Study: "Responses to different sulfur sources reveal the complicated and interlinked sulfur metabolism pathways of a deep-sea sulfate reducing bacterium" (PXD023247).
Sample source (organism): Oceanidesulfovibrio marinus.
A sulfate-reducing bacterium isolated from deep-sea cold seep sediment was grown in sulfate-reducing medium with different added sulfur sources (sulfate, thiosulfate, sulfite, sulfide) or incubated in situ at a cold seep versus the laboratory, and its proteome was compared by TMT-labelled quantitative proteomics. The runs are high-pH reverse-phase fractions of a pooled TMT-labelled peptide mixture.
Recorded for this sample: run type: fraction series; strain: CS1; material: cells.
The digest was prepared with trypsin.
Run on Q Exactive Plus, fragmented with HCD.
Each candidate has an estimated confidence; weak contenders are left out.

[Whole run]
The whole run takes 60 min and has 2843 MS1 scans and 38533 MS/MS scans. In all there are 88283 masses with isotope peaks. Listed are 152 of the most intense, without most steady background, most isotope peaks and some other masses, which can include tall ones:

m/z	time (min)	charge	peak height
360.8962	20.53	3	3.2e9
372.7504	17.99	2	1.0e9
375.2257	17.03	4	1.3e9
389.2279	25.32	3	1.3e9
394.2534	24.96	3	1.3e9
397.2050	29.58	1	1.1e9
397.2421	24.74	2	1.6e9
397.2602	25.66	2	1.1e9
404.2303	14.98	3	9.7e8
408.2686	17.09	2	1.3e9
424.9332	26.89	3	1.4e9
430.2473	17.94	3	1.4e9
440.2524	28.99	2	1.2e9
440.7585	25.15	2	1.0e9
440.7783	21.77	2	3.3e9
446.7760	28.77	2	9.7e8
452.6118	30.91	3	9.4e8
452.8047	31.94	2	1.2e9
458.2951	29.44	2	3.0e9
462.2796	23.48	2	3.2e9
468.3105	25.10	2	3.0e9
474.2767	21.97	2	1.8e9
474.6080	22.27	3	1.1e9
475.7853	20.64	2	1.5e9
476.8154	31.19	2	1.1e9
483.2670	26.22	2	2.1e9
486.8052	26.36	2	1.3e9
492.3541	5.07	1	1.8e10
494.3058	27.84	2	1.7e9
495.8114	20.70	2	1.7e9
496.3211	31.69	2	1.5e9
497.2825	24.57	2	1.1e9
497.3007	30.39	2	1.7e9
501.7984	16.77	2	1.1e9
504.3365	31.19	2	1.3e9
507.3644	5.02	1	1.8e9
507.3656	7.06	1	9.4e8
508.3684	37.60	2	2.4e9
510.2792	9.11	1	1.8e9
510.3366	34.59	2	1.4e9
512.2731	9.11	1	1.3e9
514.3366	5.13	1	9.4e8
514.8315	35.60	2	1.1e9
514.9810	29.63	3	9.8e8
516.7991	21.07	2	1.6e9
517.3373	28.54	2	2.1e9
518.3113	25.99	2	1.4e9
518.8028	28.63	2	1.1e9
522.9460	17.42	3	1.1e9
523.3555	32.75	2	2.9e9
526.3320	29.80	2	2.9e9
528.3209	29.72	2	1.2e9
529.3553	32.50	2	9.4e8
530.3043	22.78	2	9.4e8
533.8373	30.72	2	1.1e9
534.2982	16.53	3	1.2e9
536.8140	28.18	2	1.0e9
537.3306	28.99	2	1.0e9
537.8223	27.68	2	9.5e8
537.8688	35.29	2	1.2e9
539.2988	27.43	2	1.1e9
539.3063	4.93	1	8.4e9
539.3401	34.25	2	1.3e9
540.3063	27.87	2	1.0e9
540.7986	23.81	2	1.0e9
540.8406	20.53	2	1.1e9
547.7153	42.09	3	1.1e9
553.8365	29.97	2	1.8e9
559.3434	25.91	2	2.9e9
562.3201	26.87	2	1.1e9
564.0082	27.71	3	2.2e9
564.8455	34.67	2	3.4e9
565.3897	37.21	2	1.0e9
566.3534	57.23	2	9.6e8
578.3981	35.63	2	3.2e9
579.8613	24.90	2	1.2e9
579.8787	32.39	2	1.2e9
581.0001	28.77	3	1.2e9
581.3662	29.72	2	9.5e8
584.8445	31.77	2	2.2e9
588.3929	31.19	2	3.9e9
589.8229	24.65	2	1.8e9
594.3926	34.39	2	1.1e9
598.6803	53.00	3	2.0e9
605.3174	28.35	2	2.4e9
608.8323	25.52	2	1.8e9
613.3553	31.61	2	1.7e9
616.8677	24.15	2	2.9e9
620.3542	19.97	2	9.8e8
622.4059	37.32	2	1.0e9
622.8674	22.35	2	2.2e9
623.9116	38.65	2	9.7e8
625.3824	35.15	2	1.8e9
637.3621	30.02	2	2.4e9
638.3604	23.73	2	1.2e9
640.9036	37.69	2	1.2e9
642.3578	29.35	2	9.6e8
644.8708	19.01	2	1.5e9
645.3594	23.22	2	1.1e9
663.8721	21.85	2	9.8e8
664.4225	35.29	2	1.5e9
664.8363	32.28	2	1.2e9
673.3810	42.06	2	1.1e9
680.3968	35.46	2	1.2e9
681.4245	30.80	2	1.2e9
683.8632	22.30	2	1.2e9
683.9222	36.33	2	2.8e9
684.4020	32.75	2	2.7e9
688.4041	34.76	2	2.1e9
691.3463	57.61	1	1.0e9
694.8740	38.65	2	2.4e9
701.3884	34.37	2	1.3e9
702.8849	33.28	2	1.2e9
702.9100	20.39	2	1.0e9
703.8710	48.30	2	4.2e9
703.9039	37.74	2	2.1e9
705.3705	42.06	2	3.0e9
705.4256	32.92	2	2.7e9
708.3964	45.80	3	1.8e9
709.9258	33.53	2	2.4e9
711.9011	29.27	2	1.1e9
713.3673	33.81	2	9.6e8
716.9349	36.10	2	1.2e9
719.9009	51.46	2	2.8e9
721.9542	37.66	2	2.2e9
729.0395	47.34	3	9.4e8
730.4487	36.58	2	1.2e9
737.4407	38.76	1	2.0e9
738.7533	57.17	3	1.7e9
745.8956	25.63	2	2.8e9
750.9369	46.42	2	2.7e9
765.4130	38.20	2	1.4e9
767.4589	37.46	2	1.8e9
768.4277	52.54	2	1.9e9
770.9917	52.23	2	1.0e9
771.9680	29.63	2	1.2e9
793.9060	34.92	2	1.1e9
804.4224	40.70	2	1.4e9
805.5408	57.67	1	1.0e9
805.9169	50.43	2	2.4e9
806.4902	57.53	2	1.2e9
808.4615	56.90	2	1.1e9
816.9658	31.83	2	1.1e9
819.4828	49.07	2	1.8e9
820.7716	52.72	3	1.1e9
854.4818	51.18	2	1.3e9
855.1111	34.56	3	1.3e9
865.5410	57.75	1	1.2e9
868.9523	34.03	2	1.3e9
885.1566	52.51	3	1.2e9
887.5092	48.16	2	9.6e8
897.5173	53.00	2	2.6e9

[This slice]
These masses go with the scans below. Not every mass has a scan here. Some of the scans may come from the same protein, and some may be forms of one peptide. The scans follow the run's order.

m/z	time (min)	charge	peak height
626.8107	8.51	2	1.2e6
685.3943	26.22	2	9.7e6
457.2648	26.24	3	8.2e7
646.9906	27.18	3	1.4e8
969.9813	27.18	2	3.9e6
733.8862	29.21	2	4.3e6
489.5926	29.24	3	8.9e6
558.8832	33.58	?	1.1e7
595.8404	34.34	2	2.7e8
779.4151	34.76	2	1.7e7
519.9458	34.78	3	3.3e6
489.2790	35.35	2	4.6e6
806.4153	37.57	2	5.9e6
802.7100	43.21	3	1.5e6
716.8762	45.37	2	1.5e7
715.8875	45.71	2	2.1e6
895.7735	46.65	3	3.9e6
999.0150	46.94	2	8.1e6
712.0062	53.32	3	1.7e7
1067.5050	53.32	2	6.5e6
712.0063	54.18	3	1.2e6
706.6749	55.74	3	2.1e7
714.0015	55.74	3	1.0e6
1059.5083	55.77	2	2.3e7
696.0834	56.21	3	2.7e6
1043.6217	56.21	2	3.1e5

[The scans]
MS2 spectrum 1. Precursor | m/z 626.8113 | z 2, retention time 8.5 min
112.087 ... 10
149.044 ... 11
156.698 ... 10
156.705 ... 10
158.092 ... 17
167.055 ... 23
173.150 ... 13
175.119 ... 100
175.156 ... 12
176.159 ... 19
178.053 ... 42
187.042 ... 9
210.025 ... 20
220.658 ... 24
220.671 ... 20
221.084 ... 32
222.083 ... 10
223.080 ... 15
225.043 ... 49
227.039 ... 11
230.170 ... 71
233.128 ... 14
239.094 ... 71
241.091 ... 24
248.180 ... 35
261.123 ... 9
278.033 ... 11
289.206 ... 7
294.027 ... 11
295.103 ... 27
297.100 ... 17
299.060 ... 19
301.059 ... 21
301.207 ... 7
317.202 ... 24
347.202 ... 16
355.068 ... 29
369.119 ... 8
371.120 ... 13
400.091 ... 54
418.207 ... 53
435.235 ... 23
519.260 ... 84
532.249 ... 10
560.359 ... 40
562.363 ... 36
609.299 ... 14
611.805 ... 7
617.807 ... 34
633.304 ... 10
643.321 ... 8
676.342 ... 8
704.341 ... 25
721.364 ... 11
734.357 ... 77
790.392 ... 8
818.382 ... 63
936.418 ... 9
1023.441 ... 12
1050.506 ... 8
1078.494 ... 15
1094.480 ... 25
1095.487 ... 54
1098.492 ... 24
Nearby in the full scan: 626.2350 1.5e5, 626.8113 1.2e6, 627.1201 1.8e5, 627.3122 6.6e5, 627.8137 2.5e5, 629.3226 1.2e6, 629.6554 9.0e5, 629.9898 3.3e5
Peak assignments:
y1 175.119
y3 435.235
y7 734.357
y9 936.418
b1 317.202
b3 519.260
b5 633.304
b6 704.341
b7 818.382
b9 1078.494
y1-NH3 158.092
y3-NH3 418.207
y4-NH3 532.249
a1 289.206
a6 676.342
a7 790.392
a9 1050.506
precursor-H2O²⁺ 617.807
immonium R-NH3 112.087
tag ion 230.170
Peptide candidates:
1) (tmt)-SSDGGANPYR (high)

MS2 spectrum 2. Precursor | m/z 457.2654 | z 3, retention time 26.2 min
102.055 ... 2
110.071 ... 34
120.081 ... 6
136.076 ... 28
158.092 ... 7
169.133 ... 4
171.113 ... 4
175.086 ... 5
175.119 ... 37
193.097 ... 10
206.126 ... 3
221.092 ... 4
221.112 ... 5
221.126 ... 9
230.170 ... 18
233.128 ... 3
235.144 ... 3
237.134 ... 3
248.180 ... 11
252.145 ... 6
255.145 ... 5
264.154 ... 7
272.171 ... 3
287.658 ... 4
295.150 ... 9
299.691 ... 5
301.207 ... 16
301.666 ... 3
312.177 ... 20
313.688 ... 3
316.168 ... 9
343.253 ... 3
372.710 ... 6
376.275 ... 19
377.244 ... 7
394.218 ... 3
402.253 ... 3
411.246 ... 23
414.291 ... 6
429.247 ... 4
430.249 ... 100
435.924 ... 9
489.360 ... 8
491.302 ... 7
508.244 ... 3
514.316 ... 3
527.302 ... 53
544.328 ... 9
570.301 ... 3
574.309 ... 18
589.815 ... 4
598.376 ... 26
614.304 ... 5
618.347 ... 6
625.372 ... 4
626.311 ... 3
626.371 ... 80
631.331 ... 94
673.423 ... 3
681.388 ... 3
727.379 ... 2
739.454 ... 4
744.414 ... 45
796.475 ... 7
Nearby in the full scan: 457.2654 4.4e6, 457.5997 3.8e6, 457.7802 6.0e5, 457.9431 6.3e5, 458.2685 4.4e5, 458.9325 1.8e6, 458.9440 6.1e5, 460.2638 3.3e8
Peak assignments:
y1 175.119
y2 312.177
y3 411.246
y3²⁺ 206.126
y4 574.309
y4²⁺ 287.658
y5 631.331
y5²⁺ 316.168
y6 744.414
y6²⁺ 372.710
b1 301.207
b2 430.249
b3 527.302
b4 626.371
b5 739.454
b6 796.475
y1-NH3 158.092
y2-NH3 295.150
y3-NH3 394.218
y5-NH3 614.304
a2 402.253
a4 598.376
int(LG) 171.113
int(GY-CO) 193.097
int(GY) 221.092
int(VH) 237.134
immonium E 102.055
immonium H 110.071
immonium Y 136.076
tag ion 230.170
Peptide candidates:
1) (tmt)-AEPVLGYVHR (high)

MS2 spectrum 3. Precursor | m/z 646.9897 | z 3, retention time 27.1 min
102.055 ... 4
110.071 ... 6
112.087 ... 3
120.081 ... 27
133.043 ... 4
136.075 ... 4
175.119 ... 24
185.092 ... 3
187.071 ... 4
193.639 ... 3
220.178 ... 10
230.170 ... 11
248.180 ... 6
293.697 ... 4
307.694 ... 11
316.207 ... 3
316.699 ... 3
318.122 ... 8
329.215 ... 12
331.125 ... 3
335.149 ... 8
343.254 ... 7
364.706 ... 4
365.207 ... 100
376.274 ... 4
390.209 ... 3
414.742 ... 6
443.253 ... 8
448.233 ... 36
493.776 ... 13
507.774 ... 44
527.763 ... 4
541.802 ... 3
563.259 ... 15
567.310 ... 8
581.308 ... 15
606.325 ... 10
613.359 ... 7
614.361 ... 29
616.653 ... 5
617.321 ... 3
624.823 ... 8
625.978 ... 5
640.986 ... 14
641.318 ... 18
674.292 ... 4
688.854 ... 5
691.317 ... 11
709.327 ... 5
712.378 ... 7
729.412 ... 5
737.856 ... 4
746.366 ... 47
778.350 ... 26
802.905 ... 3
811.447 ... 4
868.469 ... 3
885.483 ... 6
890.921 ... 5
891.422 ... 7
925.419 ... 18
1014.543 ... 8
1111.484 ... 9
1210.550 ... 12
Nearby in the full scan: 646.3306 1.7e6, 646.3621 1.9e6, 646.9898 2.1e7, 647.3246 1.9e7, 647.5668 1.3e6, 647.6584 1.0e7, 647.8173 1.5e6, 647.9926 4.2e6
Peak assignments:
y1 175.119
y2 335.149
y3 448.233
y4 563.259
y5 691.317
y6 778.350
y7 925.419
y9 1111.484
y10 1210.550
b1²⁺ 193.639
b3²⁺ 307.694
b4 729.412
b4²⁺ 365.207
b5²⁺ 414.742
b6²⁺ 443.253
b7 1014.543
b7²⁺ 507.774
b8²⁺ 581.308
b9²⁺ 624.823
b10²⁺ 688.854
b11²⁺ 746.366
b12²⁺ 802.905
y2-NH3 318.122
y5-NH3 674.292
b4-NH3 712.378
b5-NH3 811.447
b6-NH3 868.469
b11-NH3²⁺ 737.856
precursor-H2O³⁺ 640.986
precursor-NH3³⁺ 641.318
int(GE) 187.071
int(SQD) 331.125
immonium E 102.055
immonium R-NH3 112.087
immonium F 120.081
immonium C(cam) 133.043
tag ion 230.170
Peptide candidates:
1) (tmt)-RVEDVGEFSQDIC(cam)R (high)

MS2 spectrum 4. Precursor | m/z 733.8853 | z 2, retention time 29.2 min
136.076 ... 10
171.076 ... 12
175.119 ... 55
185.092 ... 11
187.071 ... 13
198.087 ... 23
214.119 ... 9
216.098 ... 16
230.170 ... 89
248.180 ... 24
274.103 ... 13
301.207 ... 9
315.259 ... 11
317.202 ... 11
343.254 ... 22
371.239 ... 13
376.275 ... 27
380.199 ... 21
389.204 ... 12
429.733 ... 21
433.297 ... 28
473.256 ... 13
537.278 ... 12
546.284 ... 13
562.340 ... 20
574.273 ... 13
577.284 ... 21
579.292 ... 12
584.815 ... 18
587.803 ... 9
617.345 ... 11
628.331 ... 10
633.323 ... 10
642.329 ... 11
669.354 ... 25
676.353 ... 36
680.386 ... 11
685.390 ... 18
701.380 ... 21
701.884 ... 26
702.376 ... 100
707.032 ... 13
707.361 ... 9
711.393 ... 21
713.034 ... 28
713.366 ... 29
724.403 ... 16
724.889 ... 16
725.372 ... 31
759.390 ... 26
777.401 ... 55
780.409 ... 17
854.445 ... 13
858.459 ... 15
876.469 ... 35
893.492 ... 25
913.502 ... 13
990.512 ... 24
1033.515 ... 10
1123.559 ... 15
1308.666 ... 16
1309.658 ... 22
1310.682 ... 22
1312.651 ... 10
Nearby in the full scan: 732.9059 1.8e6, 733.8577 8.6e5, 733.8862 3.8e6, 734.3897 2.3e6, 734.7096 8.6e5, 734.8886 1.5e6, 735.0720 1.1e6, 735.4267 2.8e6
Peak assignments:
y1 175.119
y5 574.273
b1 317.202
b4 617.345
b5 780.409
b6 893.492
b6-NH3 876.469
precursor-NH3²⁺ 725.372
immonium Y 136.076
tag ion 230.170
Peptide candidates:
1) (tmt)-SATQYLPNMGR (high)

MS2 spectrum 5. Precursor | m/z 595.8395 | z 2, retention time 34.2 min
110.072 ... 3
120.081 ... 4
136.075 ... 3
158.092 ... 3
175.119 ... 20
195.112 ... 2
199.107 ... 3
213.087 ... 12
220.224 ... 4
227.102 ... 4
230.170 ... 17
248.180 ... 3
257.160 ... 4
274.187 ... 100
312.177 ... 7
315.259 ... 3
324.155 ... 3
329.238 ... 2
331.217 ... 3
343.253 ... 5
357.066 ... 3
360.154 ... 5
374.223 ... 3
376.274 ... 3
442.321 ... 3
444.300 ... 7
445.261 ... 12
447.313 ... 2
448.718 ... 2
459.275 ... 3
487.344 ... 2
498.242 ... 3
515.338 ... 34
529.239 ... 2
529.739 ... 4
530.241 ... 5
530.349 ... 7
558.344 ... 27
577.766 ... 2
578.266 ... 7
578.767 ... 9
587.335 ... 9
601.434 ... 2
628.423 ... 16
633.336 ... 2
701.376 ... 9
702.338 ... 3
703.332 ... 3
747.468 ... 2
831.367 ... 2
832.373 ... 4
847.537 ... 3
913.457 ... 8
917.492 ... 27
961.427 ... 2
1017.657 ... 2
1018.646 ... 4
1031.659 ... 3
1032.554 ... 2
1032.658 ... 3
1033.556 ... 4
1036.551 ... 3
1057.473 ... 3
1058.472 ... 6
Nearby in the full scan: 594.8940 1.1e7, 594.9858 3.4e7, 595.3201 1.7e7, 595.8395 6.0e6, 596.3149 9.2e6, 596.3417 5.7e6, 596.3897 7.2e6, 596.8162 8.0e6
Peak assignments:
y1 175.119
y2 274.187
y5 633.336
b2 374.223
b3 445.261
b4 558.344
b7 917.492
y1-NH3 158.092
y2-NH3 257.160
a4 530.349
int(PFD) 360.154
immonium F 120.081
tag ion 230.170
Peptide candidates:
1) (tmt)-GSAIPFDVR (low)
Likely co-fragmented peptide: (tmt)-TLAIPPEEGFGEHR (3+, m/z 594.65): y2 312.177, b2 444.300, y4 498.242, b3 515.338, b4 628.423, y9 1057.473

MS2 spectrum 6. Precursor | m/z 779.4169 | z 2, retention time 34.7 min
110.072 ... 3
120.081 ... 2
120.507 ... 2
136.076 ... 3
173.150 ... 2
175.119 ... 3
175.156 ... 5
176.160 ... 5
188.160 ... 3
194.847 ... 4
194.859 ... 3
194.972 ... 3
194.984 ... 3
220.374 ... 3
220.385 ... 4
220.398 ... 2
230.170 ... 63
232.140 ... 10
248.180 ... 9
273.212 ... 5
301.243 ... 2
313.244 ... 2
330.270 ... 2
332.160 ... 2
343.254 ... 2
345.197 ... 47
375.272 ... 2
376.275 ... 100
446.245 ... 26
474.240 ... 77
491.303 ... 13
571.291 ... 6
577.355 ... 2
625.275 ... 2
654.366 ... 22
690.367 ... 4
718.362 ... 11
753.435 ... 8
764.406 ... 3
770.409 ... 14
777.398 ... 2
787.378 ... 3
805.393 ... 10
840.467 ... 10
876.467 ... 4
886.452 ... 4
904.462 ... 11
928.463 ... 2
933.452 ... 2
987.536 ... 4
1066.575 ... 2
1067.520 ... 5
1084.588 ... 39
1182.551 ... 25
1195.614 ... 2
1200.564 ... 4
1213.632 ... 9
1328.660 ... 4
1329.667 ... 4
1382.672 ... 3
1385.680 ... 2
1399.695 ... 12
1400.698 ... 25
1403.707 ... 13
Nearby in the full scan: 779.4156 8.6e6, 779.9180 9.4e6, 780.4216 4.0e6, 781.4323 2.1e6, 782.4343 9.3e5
Peak assignments:
y1 376.275
y2 491.303
y3 654.366
y4 753.435
y5 840.467
y6 987.536
y7 1084.588
y8 1213.632
b1 345.197
b2 474.240
b3 571.291
b4 718.362
b5 805.393
b6 904.462
b7 1067.520
b8 1182.551
y7-H2O 1066.575
y8-H2O 1195.614
b5-H2O 787.378
b6-H2O 886.452
a2 446.245
a4 690.367
a5 777.398
a6 876.467
precursor-H2O²⁺ 770.409
int(PFS) 332.160
immonium F 120.081
immonium Y 136.076
tag ion 230.170
Peptide candidates:
1) (tmt)-DEPFSVYDK(tmt) (high)

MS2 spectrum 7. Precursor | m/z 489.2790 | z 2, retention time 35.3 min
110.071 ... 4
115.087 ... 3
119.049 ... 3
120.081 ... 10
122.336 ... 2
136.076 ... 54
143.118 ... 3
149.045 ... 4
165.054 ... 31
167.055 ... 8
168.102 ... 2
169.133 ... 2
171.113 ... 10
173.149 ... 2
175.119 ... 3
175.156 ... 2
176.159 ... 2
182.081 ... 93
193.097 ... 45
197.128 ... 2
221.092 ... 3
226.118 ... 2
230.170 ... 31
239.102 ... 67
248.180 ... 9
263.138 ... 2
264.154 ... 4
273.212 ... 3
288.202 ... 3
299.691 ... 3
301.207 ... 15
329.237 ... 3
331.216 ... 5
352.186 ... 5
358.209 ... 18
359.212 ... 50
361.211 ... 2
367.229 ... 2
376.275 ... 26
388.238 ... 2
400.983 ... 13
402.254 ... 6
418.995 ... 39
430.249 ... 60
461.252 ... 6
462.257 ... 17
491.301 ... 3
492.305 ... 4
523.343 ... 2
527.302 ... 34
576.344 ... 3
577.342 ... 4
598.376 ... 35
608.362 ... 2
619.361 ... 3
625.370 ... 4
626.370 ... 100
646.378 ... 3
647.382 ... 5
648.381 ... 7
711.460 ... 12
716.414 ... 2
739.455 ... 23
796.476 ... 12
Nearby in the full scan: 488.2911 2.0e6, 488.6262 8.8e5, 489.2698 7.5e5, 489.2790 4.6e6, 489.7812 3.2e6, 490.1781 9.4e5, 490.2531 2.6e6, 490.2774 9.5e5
Compared with scan 2, the neutral mass is about 392.23 Da lighter. The peaks in common include scan 2's b1, b2, b3, b4, b5 and b6. Moved by the same mass: scan 2's y4 to 182.081 (y1 here), y5 to 239.102 (y2 here), y6 to 352.186 (y3 here).
Peak assignments:
y1 182.081
y2 239.102
y3 352.186
b1 301.207
b2 430.249
b3 527.302
b4 626.370
b5 739.455
b6 796.476
y2-H2O 221.092
b4-H2O 608.362
a1 273.212
a2 402.254
a4 598.376
a5 711.460
int(LG-CO) 143.118
int(PV-CO) 169.133
int(LG) 171.113
int(PV) 197.128
immonium Y 136.076
tag ion 230.170
Peptide candidates:
1) (tmt)-AEPVLGY (high)

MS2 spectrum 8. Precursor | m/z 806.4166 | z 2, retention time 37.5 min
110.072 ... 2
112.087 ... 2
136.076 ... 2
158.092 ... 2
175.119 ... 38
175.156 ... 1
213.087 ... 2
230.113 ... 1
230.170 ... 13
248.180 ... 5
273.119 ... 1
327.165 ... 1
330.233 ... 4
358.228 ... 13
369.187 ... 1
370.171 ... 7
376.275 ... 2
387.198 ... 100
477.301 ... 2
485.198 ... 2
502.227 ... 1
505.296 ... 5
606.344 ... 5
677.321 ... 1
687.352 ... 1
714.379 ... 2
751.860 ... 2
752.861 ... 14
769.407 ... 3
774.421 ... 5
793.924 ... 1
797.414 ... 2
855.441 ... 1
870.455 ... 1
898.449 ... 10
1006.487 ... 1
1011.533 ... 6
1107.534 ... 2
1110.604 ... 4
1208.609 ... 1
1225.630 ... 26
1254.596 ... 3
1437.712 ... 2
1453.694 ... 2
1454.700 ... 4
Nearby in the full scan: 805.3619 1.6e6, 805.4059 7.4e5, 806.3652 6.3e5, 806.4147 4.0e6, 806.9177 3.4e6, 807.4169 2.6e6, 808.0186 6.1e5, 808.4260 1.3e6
Peak assignments:
y1 175.119
y3 387.198
y4 502.227
y6 714.379
y8 1006.487
y9 1107.534
y10 1254.596
b1 358.228
b2 505.296
b3 606.344
b4 769.407
b5 898.449
b6 1011.533
b7 1110.604
b8 1225.630
b10 1437.712
y1-NH3 158.092
y2-NH3 273.119
y3-H2O 369.187
y3-NH3 370.171
y4-NH3 485.198
b8-NH3 1208.609
a1 330.233
a2 477.301
a5 870.455
precursor-H2O²⁺ 797.414
int(DP) 213.087
immonium R-NH3 112.087
immonium Y 136.076
tag ion 230.170
Peptide candidates:
1) (tmt)-QFTYEIVDPDR (high)

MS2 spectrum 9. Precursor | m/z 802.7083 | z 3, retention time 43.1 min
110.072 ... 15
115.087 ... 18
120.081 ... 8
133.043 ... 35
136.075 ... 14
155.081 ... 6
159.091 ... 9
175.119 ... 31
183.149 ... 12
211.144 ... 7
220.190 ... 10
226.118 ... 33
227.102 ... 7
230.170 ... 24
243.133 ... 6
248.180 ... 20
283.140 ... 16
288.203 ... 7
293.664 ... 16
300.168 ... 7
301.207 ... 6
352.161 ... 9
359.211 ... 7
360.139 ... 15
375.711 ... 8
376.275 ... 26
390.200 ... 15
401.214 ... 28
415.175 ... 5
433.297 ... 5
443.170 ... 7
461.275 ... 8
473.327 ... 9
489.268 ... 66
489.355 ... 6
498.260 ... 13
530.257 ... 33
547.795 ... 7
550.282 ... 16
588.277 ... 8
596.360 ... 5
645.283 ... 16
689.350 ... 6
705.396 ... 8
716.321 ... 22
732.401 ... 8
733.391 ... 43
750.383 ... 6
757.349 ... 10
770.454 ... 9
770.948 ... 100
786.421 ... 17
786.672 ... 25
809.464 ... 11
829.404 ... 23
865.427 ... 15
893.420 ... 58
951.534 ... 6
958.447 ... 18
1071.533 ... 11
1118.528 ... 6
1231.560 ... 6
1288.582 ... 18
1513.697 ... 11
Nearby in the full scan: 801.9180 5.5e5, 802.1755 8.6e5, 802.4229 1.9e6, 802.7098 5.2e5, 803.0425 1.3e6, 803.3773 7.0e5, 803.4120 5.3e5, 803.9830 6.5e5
Peak assignments:
y1 175.119
y3 401.214
y4 530.257
y5 645.283
y6 716.321
y7 829.404
y8 958.447
y9 1071.533
y10 1231.560
y11 1288.582
y13 1513.697
y13²⁺ 757.349
b1 390.200
b2 489.268
b4 733.391
b5 893.420
b7 1118.528
a2 461.275
a4 705.396
a5 865.427
int(PQ) 226.118
int(EP) 227.102
int(LE) 243.133
int(PQG) 283.140
int(C(cam)PQG) 443.170
immonium F 120.081
immonium C(cam) 133.043
tag ion 230.170
Peptide candidates:
1) (tmt)-C(cam)VPFC(cam)PQGC(cam)LELADEPER (high)

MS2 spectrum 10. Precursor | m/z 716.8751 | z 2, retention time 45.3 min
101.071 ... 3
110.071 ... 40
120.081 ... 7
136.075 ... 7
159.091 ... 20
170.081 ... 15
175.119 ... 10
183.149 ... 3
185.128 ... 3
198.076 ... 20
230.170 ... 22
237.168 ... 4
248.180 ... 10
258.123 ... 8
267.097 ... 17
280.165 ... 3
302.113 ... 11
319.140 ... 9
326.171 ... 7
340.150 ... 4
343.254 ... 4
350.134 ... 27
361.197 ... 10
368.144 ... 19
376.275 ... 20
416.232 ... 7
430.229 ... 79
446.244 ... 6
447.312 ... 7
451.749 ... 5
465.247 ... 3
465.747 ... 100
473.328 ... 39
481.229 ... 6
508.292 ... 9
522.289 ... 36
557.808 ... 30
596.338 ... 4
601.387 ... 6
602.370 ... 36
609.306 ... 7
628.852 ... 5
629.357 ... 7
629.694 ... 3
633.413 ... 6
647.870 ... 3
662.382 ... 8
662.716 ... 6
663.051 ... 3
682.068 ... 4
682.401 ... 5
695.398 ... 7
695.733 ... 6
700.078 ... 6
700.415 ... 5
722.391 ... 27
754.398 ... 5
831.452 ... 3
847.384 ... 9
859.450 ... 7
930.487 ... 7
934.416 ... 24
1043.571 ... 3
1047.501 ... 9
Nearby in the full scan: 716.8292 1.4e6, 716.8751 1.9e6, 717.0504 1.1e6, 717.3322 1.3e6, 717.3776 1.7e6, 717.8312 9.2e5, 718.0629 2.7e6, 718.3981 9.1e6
Peak assignments:
y2 319.140
b2 446.244
b3 609.306
b4 722.391
b5 859.450
b5²⁺ 430.229
b6 930.487
b6²⁺ 465.747
b7 1043.571
b7²⁺ 522.289
b8²⁺ 557.808
y2-NH3 302.113
a5 831.452
int(AL) 185.128
int(AW) 258.123
immonium H 110.071
immonium Y 136.075
immonium W 159.091
tag ion 230.170
Peptide candidates:
1) (tmt)-TDYLHALAWN (high)

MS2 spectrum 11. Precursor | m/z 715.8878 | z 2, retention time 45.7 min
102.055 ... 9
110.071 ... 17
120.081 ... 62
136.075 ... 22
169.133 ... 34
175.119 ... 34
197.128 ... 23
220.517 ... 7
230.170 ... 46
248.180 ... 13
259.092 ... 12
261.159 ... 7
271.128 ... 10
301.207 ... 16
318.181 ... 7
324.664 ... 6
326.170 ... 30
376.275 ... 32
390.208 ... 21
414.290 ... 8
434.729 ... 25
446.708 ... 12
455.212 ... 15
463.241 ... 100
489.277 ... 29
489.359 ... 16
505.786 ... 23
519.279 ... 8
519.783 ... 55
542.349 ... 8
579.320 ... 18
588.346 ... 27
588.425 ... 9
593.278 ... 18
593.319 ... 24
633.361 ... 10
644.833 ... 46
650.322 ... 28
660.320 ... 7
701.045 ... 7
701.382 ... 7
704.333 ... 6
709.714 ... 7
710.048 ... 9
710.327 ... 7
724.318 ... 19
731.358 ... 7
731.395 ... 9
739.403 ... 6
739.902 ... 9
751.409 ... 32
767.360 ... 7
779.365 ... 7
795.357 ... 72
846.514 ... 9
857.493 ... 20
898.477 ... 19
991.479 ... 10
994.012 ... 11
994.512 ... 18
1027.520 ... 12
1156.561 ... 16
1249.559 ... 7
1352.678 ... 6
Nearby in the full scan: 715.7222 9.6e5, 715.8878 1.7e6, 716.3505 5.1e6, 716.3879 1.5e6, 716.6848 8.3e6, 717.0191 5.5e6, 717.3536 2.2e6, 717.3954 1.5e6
Peak assignments: -
Peptide candidates: no peptide assigned

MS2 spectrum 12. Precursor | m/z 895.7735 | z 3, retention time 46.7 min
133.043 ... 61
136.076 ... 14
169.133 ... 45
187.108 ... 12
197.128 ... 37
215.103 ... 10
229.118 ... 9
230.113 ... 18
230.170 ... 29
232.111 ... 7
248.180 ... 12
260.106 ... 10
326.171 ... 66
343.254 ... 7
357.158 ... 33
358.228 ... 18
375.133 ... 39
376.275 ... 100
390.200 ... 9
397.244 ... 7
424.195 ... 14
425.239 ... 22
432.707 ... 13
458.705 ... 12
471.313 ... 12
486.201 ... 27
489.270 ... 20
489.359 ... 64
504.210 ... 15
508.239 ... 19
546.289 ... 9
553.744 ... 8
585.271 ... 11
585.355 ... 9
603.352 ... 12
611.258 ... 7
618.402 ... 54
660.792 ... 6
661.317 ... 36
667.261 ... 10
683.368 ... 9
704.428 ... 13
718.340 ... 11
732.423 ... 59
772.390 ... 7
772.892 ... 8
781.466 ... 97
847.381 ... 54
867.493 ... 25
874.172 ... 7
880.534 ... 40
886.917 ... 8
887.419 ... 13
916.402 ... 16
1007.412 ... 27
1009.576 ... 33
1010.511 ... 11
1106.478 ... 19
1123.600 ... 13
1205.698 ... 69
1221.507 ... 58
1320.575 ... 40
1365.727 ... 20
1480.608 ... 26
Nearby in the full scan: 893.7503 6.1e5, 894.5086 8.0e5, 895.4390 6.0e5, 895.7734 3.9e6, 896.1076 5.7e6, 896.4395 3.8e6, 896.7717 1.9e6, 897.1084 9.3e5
Peak assignments:
y1 376.275
y2 489.359
y3 618.402
y4 781.466
y5 880.534
y6 1009.576
y8 1205.698
y8²⁺ 603.352
y9 1365.727
y9²⁺ 683.368
b1 390.200
b2 489.270
b3 546.289
b4 661.317
b5 718.340
b6 847.381
b7 1007.412
b8 1106.478
b9 1221.507
b10 1320.575
b11 1480.608
int(PV-CO) 169.133
int(VD-CO) 187.108
int(PV) 197.128
int(VD) 215.103
int(VE) 229.118
int(C(cam)V-CO) 232.111
int(C(cam)V) 260.106
int(PVE) 326.171
int(VC(cam)P) 357.158
int(C(cam)VD) 375.133
int(PVEV) 425.239
int(C(cam)PVE) 486.201
immonium C(cam) 133.043
immonium Y 136.076
tag ion 230.170
Peptide candidates:
1) (tmt)-C(cam)VGDGEC(cam)VDVC(cam)PVEVYELK(tmt) (high)

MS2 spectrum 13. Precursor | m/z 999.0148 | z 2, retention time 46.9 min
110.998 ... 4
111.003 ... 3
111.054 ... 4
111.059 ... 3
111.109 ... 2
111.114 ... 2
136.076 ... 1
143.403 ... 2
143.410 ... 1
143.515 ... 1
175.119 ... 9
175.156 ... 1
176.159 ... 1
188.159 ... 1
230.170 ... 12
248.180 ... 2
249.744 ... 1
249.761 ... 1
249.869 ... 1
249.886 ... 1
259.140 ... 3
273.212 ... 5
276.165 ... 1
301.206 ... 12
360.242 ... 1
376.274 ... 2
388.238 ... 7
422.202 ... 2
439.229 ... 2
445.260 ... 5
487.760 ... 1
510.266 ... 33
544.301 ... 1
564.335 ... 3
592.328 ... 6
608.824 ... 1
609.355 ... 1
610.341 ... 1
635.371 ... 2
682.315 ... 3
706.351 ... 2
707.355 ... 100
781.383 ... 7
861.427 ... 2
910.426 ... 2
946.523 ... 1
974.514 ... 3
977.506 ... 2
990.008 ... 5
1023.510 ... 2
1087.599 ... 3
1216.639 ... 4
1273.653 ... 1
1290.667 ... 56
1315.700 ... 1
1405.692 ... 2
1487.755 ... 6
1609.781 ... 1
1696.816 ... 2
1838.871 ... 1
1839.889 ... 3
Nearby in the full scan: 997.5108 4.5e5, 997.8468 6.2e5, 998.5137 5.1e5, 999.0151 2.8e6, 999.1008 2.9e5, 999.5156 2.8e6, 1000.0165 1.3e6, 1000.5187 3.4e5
Peak assignments:
y1 175.119
y2 276.165
y3 439.229
y4 510.266
y6 682.315
y7 781.383
y8 910.426
y9 1023.510
y12 1290.667
y13 1405.692
y15 1609.781
y16 1696.816
b1 301.206
b2 388.238
b3 445.260
b4 592.328
b5 707.355
b7 861.427
b8 974.514
b9 1087.599
b10 1216.639
b11 1315.700
b13 1487.755
y2-NH3 259.140
y3-NH3 422.202
a1 273.212
a2 360.242
a4 564.335
a8 946.523
precursor-H2O²⁺ 990.008
int(PGLLEV) 609.355
immonium Y 136.076
tag ion 230.170
Peptide candidates:
1) (tmt)-ASGFDPGLLEVGDAYTR (low)
2) (tmt)-ASGFDPGLIEVGDAYTR (low)
Leucine and isoleucine cannot be told apart here.

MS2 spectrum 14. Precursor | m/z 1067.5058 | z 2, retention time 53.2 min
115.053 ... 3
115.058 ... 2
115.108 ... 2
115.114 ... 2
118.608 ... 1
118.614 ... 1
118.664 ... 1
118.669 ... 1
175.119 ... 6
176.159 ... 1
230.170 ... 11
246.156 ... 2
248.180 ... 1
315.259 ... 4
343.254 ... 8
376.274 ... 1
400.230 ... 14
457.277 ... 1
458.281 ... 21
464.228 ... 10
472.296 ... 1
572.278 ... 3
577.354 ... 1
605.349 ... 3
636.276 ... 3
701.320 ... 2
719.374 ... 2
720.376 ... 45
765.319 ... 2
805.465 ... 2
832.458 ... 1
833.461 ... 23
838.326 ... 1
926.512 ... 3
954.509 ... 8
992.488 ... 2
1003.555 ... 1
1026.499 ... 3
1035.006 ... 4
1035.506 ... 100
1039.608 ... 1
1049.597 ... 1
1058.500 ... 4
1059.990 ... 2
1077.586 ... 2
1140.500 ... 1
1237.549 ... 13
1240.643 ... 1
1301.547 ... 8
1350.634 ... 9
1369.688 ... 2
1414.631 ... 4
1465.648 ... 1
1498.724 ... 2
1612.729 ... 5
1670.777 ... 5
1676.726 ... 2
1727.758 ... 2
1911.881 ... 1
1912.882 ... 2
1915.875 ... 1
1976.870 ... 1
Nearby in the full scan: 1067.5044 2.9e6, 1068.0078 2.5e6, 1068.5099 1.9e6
Peak assignments:
y1 175.119
y2 246.156
y4 464.228
y6 636.276
y7 765.319
y11 1301.547
y12 1414.631
y14 1676.726
b1 343.254
b2 458.281
b3 605.349
b4 720.376
b5 833.461
b7 1077.586
b8 1240.643
b9 1369.688
b10 1498.724
b12 1670.777
y4-CH4SO 400.230
y6-CH4SO 572.278
y7-CH4SO 701.320
y10-CH4SO 1140.500
y11-CH4SO 1237.549
y12-CH4SO 1350.634
y14-CH4SO 1612.729
y15-CH4SO 1727.758
a1 315.259
a3 577.354
a5 805.465
precursor-CH4SO²⁺ 1035.506
precursor-H2O²⁺ 1058.500
tag ion 230.170
Peptide candidates:
1) (tmt)-LDFDIPFYEEGDAM(ox)AR (high)

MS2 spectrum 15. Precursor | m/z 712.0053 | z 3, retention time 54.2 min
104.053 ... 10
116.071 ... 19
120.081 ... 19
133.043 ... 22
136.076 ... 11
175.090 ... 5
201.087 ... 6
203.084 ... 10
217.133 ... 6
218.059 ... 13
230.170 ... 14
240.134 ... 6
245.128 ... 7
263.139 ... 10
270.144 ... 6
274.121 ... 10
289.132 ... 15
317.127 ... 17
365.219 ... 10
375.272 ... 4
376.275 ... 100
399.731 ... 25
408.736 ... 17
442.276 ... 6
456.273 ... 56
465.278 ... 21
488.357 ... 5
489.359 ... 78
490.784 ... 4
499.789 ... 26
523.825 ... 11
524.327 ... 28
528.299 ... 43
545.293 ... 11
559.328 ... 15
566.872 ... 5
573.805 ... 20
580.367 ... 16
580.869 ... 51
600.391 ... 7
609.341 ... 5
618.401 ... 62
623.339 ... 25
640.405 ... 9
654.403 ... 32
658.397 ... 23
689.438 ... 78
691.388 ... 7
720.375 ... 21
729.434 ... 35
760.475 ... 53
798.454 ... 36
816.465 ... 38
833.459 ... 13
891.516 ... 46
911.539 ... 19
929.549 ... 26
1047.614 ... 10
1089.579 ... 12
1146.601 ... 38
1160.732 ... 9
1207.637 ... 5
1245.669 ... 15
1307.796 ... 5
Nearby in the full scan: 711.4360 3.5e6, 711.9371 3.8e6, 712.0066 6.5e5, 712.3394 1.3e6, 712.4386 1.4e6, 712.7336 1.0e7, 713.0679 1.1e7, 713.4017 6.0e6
Peak assignments:
b4 720.375
b5 833.459
immonium M 104.053
immonium F 120.081
immonium Y 136.076
tag ion 230.170
Peptide candidates:
1) (tmt)-LDFDIPFYEEGDAM(ox)AR (low)

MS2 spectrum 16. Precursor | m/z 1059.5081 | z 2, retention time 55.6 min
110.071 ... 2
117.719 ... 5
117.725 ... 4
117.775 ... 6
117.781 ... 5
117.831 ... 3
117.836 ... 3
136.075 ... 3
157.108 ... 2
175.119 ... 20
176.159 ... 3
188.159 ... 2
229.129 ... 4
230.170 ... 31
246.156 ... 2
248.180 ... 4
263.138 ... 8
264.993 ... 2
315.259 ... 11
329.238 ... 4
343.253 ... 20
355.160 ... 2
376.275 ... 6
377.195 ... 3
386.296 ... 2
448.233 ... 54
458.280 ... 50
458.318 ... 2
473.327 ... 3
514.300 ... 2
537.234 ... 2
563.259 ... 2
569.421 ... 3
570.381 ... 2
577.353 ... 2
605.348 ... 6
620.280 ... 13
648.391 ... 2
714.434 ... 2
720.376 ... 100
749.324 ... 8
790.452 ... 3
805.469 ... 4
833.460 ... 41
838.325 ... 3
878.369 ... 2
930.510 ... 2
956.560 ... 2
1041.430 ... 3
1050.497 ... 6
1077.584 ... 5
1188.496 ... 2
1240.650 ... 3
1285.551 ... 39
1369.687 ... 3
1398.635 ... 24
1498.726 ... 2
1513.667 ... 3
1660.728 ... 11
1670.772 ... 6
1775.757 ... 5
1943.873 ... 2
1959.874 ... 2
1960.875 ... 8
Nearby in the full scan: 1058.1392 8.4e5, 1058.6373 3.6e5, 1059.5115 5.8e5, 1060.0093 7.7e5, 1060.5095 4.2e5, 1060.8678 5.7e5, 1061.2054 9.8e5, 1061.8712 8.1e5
Relative to scan 14, this peptide measures about 16.00 Da lighter. Shared peaks include that scan's b5, b7, b8, b9, b10, b12, y1 and y2. Moved by the same mass: that scan's y4 to 448.233, y6 to 620.280, y7 to 749.324, y11 to 1285.551, y12 to 1398.635.
Peak assignments:
y1 175.119
y2 246.156
y3 377.195
y4 448.233
y5 563.259
y6 620.280
y7 749.324
y8 878.369
y9 1041.430
y10 1188.496
y11 1285.551
y12 1398.635
y13 1513.667
y14 1660.728
y15 1775.757
b1 343.253
b2 458.280
b3 605.348
b4 720.376
b5 833.460
b6 930.510
b7 1077.584
b8 1240.650
b9 1369.687
b10 1498.726
b12 1670.772
y1-H2O 157.108
y2-NH3 229.129
a1 315.259
a3 577.353
a5 805.469
precursor-H2O²⁺ 1050.497
int(PFYE) 537.234
immonium Y 136.075
tag ion 230.170
Peptide candidates:
1) (tmt)-LDFDIPFYEEGDAMAR (high)

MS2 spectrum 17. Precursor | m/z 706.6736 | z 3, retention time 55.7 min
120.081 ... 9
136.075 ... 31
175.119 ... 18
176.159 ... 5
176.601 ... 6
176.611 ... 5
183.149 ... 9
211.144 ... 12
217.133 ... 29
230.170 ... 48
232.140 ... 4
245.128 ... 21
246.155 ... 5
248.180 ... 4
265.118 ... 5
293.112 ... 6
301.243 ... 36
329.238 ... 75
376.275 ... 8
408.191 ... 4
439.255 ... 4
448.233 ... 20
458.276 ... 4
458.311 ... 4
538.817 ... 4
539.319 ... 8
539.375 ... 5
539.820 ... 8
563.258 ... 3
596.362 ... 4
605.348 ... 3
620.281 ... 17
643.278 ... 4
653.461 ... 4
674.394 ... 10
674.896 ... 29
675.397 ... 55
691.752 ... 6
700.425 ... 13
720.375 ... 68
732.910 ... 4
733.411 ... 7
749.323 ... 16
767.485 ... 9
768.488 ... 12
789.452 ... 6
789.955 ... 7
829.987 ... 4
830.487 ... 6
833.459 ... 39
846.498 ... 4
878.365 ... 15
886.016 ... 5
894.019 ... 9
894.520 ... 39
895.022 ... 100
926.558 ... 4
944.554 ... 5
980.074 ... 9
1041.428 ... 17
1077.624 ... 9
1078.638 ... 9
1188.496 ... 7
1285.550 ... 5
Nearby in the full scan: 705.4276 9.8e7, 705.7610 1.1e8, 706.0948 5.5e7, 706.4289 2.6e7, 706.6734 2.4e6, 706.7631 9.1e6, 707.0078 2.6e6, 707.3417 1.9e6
The same neutral mass as scan 16, at another charge and at about the same time. Recurring here: scan 16's y4, y5, y6, y7, y8, y9, y10 and y11.
Peak assignments:
y1 175.119
y2 246.155
y4 448.233
y5 563.258
y6 620.281
y7 749.323
y8 878.365
y9 1041.428
y10 1188.496
y11 1285.550
y11²⁺ 643.278
b2 458.276
b3 605.348
b4 720.375
b5 833.459
int(PFY) 408.191
immonium F 120.081
immonium Y 136.075
tag ion 230.170
Peptide candidates:
1) (tmt)-LDFDIPFYEEGDAMAR (high)

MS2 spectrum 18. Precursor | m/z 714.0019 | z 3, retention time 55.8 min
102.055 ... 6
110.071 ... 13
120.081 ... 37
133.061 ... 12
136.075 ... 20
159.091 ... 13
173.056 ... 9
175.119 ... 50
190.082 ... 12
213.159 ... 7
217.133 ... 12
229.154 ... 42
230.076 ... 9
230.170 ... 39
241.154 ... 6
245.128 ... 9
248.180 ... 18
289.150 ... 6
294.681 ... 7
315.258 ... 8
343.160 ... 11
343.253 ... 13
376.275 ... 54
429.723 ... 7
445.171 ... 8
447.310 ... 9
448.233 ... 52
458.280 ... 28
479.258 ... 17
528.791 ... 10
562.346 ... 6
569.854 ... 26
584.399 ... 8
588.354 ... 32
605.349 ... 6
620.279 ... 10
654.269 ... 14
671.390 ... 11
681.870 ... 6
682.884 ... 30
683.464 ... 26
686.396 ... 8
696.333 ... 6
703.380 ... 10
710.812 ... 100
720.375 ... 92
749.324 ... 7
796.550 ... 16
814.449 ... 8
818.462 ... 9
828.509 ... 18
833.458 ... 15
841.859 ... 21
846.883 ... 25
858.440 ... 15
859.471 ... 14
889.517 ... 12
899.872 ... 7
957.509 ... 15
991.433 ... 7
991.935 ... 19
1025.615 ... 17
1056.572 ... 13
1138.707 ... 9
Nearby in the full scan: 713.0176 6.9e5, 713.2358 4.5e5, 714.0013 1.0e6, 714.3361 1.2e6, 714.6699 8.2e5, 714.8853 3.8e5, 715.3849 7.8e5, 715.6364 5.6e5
Against scan 16, the neutral mass is about 21.98 Da heavier. The peaks in common include scan 16's b2, b3, b4, b5, y1, y4, y6 and y7.
Peak assignments:
y1 175.119
y4 448.233
y6 620.279
y7 749.324
y11²⁺ 654.269
y12²⁺ 710.812
y14²⁺ 841.859
b1 343.253
b2 458.280
b3 605.349
b4 720.375
b5 833.458
a1 315.258
int(GD) 173.056
int(PF-CO) 217.133
int(PF) 245.128
immonium E 102.055
immonium F 120.081
immonium Y 136.075
tag ion 230.170
Peptide candidates:
1) (tmt)-LDFDIPFYEEGDAMAR and a sodium ion in place of a proton (+21.982 Da), position not fixed by the fragments (fairly high)

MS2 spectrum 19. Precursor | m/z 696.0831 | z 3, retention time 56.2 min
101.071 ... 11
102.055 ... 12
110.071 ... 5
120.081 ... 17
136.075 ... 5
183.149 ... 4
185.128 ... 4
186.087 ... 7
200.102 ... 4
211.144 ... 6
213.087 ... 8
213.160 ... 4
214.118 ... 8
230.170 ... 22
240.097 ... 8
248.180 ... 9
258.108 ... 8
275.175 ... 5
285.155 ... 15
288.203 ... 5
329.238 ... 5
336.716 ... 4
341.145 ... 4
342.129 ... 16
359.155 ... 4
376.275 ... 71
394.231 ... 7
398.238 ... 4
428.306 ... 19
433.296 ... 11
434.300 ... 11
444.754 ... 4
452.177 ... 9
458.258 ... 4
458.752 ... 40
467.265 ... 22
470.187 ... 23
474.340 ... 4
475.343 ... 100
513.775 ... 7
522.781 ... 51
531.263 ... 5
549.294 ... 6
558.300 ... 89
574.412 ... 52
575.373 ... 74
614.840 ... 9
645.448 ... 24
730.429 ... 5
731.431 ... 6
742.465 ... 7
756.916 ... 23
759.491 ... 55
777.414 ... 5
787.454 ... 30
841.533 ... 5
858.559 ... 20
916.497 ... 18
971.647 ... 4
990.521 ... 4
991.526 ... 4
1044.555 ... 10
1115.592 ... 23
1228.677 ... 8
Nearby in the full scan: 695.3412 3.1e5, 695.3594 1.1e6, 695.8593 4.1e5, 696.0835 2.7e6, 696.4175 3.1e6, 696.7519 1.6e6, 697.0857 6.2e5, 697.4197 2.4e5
Peak assignments:
y1 376.275
y2 475.343
y3 574.412
y4 645.448
y5 759.491
y6 858.559
y7 971.647
b1 329.238
b2 428.306
b3 575.373
b5 787.454
b6 916.497
b7 1044.555
b8 1115.592
b9 1228.677
y5-NH3 742.465
y6-NH3 841.533
int(AL) 185.128
int(NA) 186.087
int(QA) 200.102
int(PD) 213.087
int(LV) 213.160
int(VN) 214.118
int(EQ-H2O) 240.097
int(EQ) 258.108
int(VNA) 285.155
int(PDE) 342.129
int(ALVN) 398.238
int(PDEQ) 470.187
immonium Q 101.071
immonium E 102.055
immonium F 120.081
tag ion 230.170
Peptide candidates:
1) (tmt)-VVFPDEQALVNAVVK(tmt) (high)

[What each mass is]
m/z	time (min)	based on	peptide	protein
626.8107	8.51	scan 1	(tmt)-SSDGGANPYR	nuoD
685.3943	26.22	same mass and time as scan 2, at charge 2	(tmt)-AEPVLGYVHR	nuoD
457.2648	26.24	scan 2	(tmt)-AEPVLGYVHR	nuoD
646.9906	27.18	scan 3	(tmt)-RVEDVGEFSQDIC(cam)R	nuoD
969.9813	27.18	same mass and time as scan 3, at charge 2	(tmt)-RVEDVGEFSQDIC(cam)R	nuoD
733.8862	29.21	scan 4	(tmt)-SATQYLPNMGR	nuoD
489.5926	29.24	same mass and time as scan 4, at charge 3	(tmt)-SATQYLPNMGR	nuoD
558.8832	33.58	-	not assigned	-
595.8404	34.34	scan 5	(tmt)-GSAIPFDVR (uncertain)	nuoD, if the peptide is right
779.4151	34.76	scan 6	(tmt)-DEPFSVYDK(tmt)	nuoD
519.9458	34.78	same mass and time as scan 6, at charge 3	(tmt)-DEPFSVYDK(tmt)	nuoD
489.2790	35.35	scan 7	(tmt)-AEPVLGY	nuoD
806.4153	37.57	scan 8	(tmt)-QFTYEIVDPDR	ABC-type uncharacterized transport system domain-containing protein (A0ABX6NJS9)
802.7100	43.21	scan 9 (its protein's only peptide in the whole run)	(tmt)-C(cam)VPFC(cam)PQGC(cam)LELADEPER	(Fe-S)-binding protein (A0A6P1ZIH3) (rests on one peptide)
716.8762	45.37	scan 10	(tmt)-TDYLHALAWN	nuoD
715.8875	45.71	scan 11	not assigned	-
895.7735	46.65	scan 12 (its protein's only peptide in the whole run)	(tmt)-C(cam)VGDGEC(cam)VDVC(cam)PVEVYELK(tmt)	4Fe-4S dicluster domain-containing protein (A0A6P1ZB29) (rests on one peptide)
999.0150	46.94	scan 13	(tmt)-ASGFDPGLLEVGDAYTR (I or L uncertain)	nuoD
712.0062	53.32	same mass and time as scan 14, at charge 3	(tmt)-LDFDIPFYEEGDAM(ox)AR	nuoD
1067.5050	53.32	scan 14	(tmt)-LDFDIPFYEEGDAM(ox)AR	nuoD
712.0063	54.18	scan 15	(tmt)-LDFDIPFYEEGDAM(ox)AR (uncertain)	nuoD, if the peptide is right
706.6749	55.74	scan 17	(tmt)-LDFDIPFYEEGDAMAR	nuoD
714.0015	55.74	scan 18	(tmt)-LDFDIPFYEEGDAMAR with a sodium ion in place of a proton (+21.982 Da) (unlocalised)	nuoD
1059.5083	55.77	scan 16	(tmt)-LDFDIPFYEEGDAMAR	nuoD
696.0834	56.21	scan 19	(tmt)-VVFPDEQALVNAVVK(tmt)	ABC-type uncharacterized transport system domain-containing protein (A0ABX6NJS9)
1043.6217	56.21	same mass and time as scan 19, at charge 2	(tmt)-VVFPDEQALVNAVVK(tmt)	ABC-type uncharacterized transport system domain-containing protein (A0ABX6NJS9)

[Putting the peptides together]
- Scans 1, 2, 3, 4, 6, 7, 10, 13, 14, 16, 17 and 18: 9 peptides of NADH-quinone oxidoreductase subunit D (nuoD, A0ABX6NP24). These scans cover residues 17-33, 73-82, 92-112, 235-248, 269-293 and 355-364 of its 406 residues. Scans 5 and 15 may belong here too.
- Scans 8 and 19: 2 peptides of ABC-type uncharacterized transport system domain-containing protein (E8L03_16260, A0ABX6NJS9). These scans cover residues 86-96 and 123-137 of its 485 residues.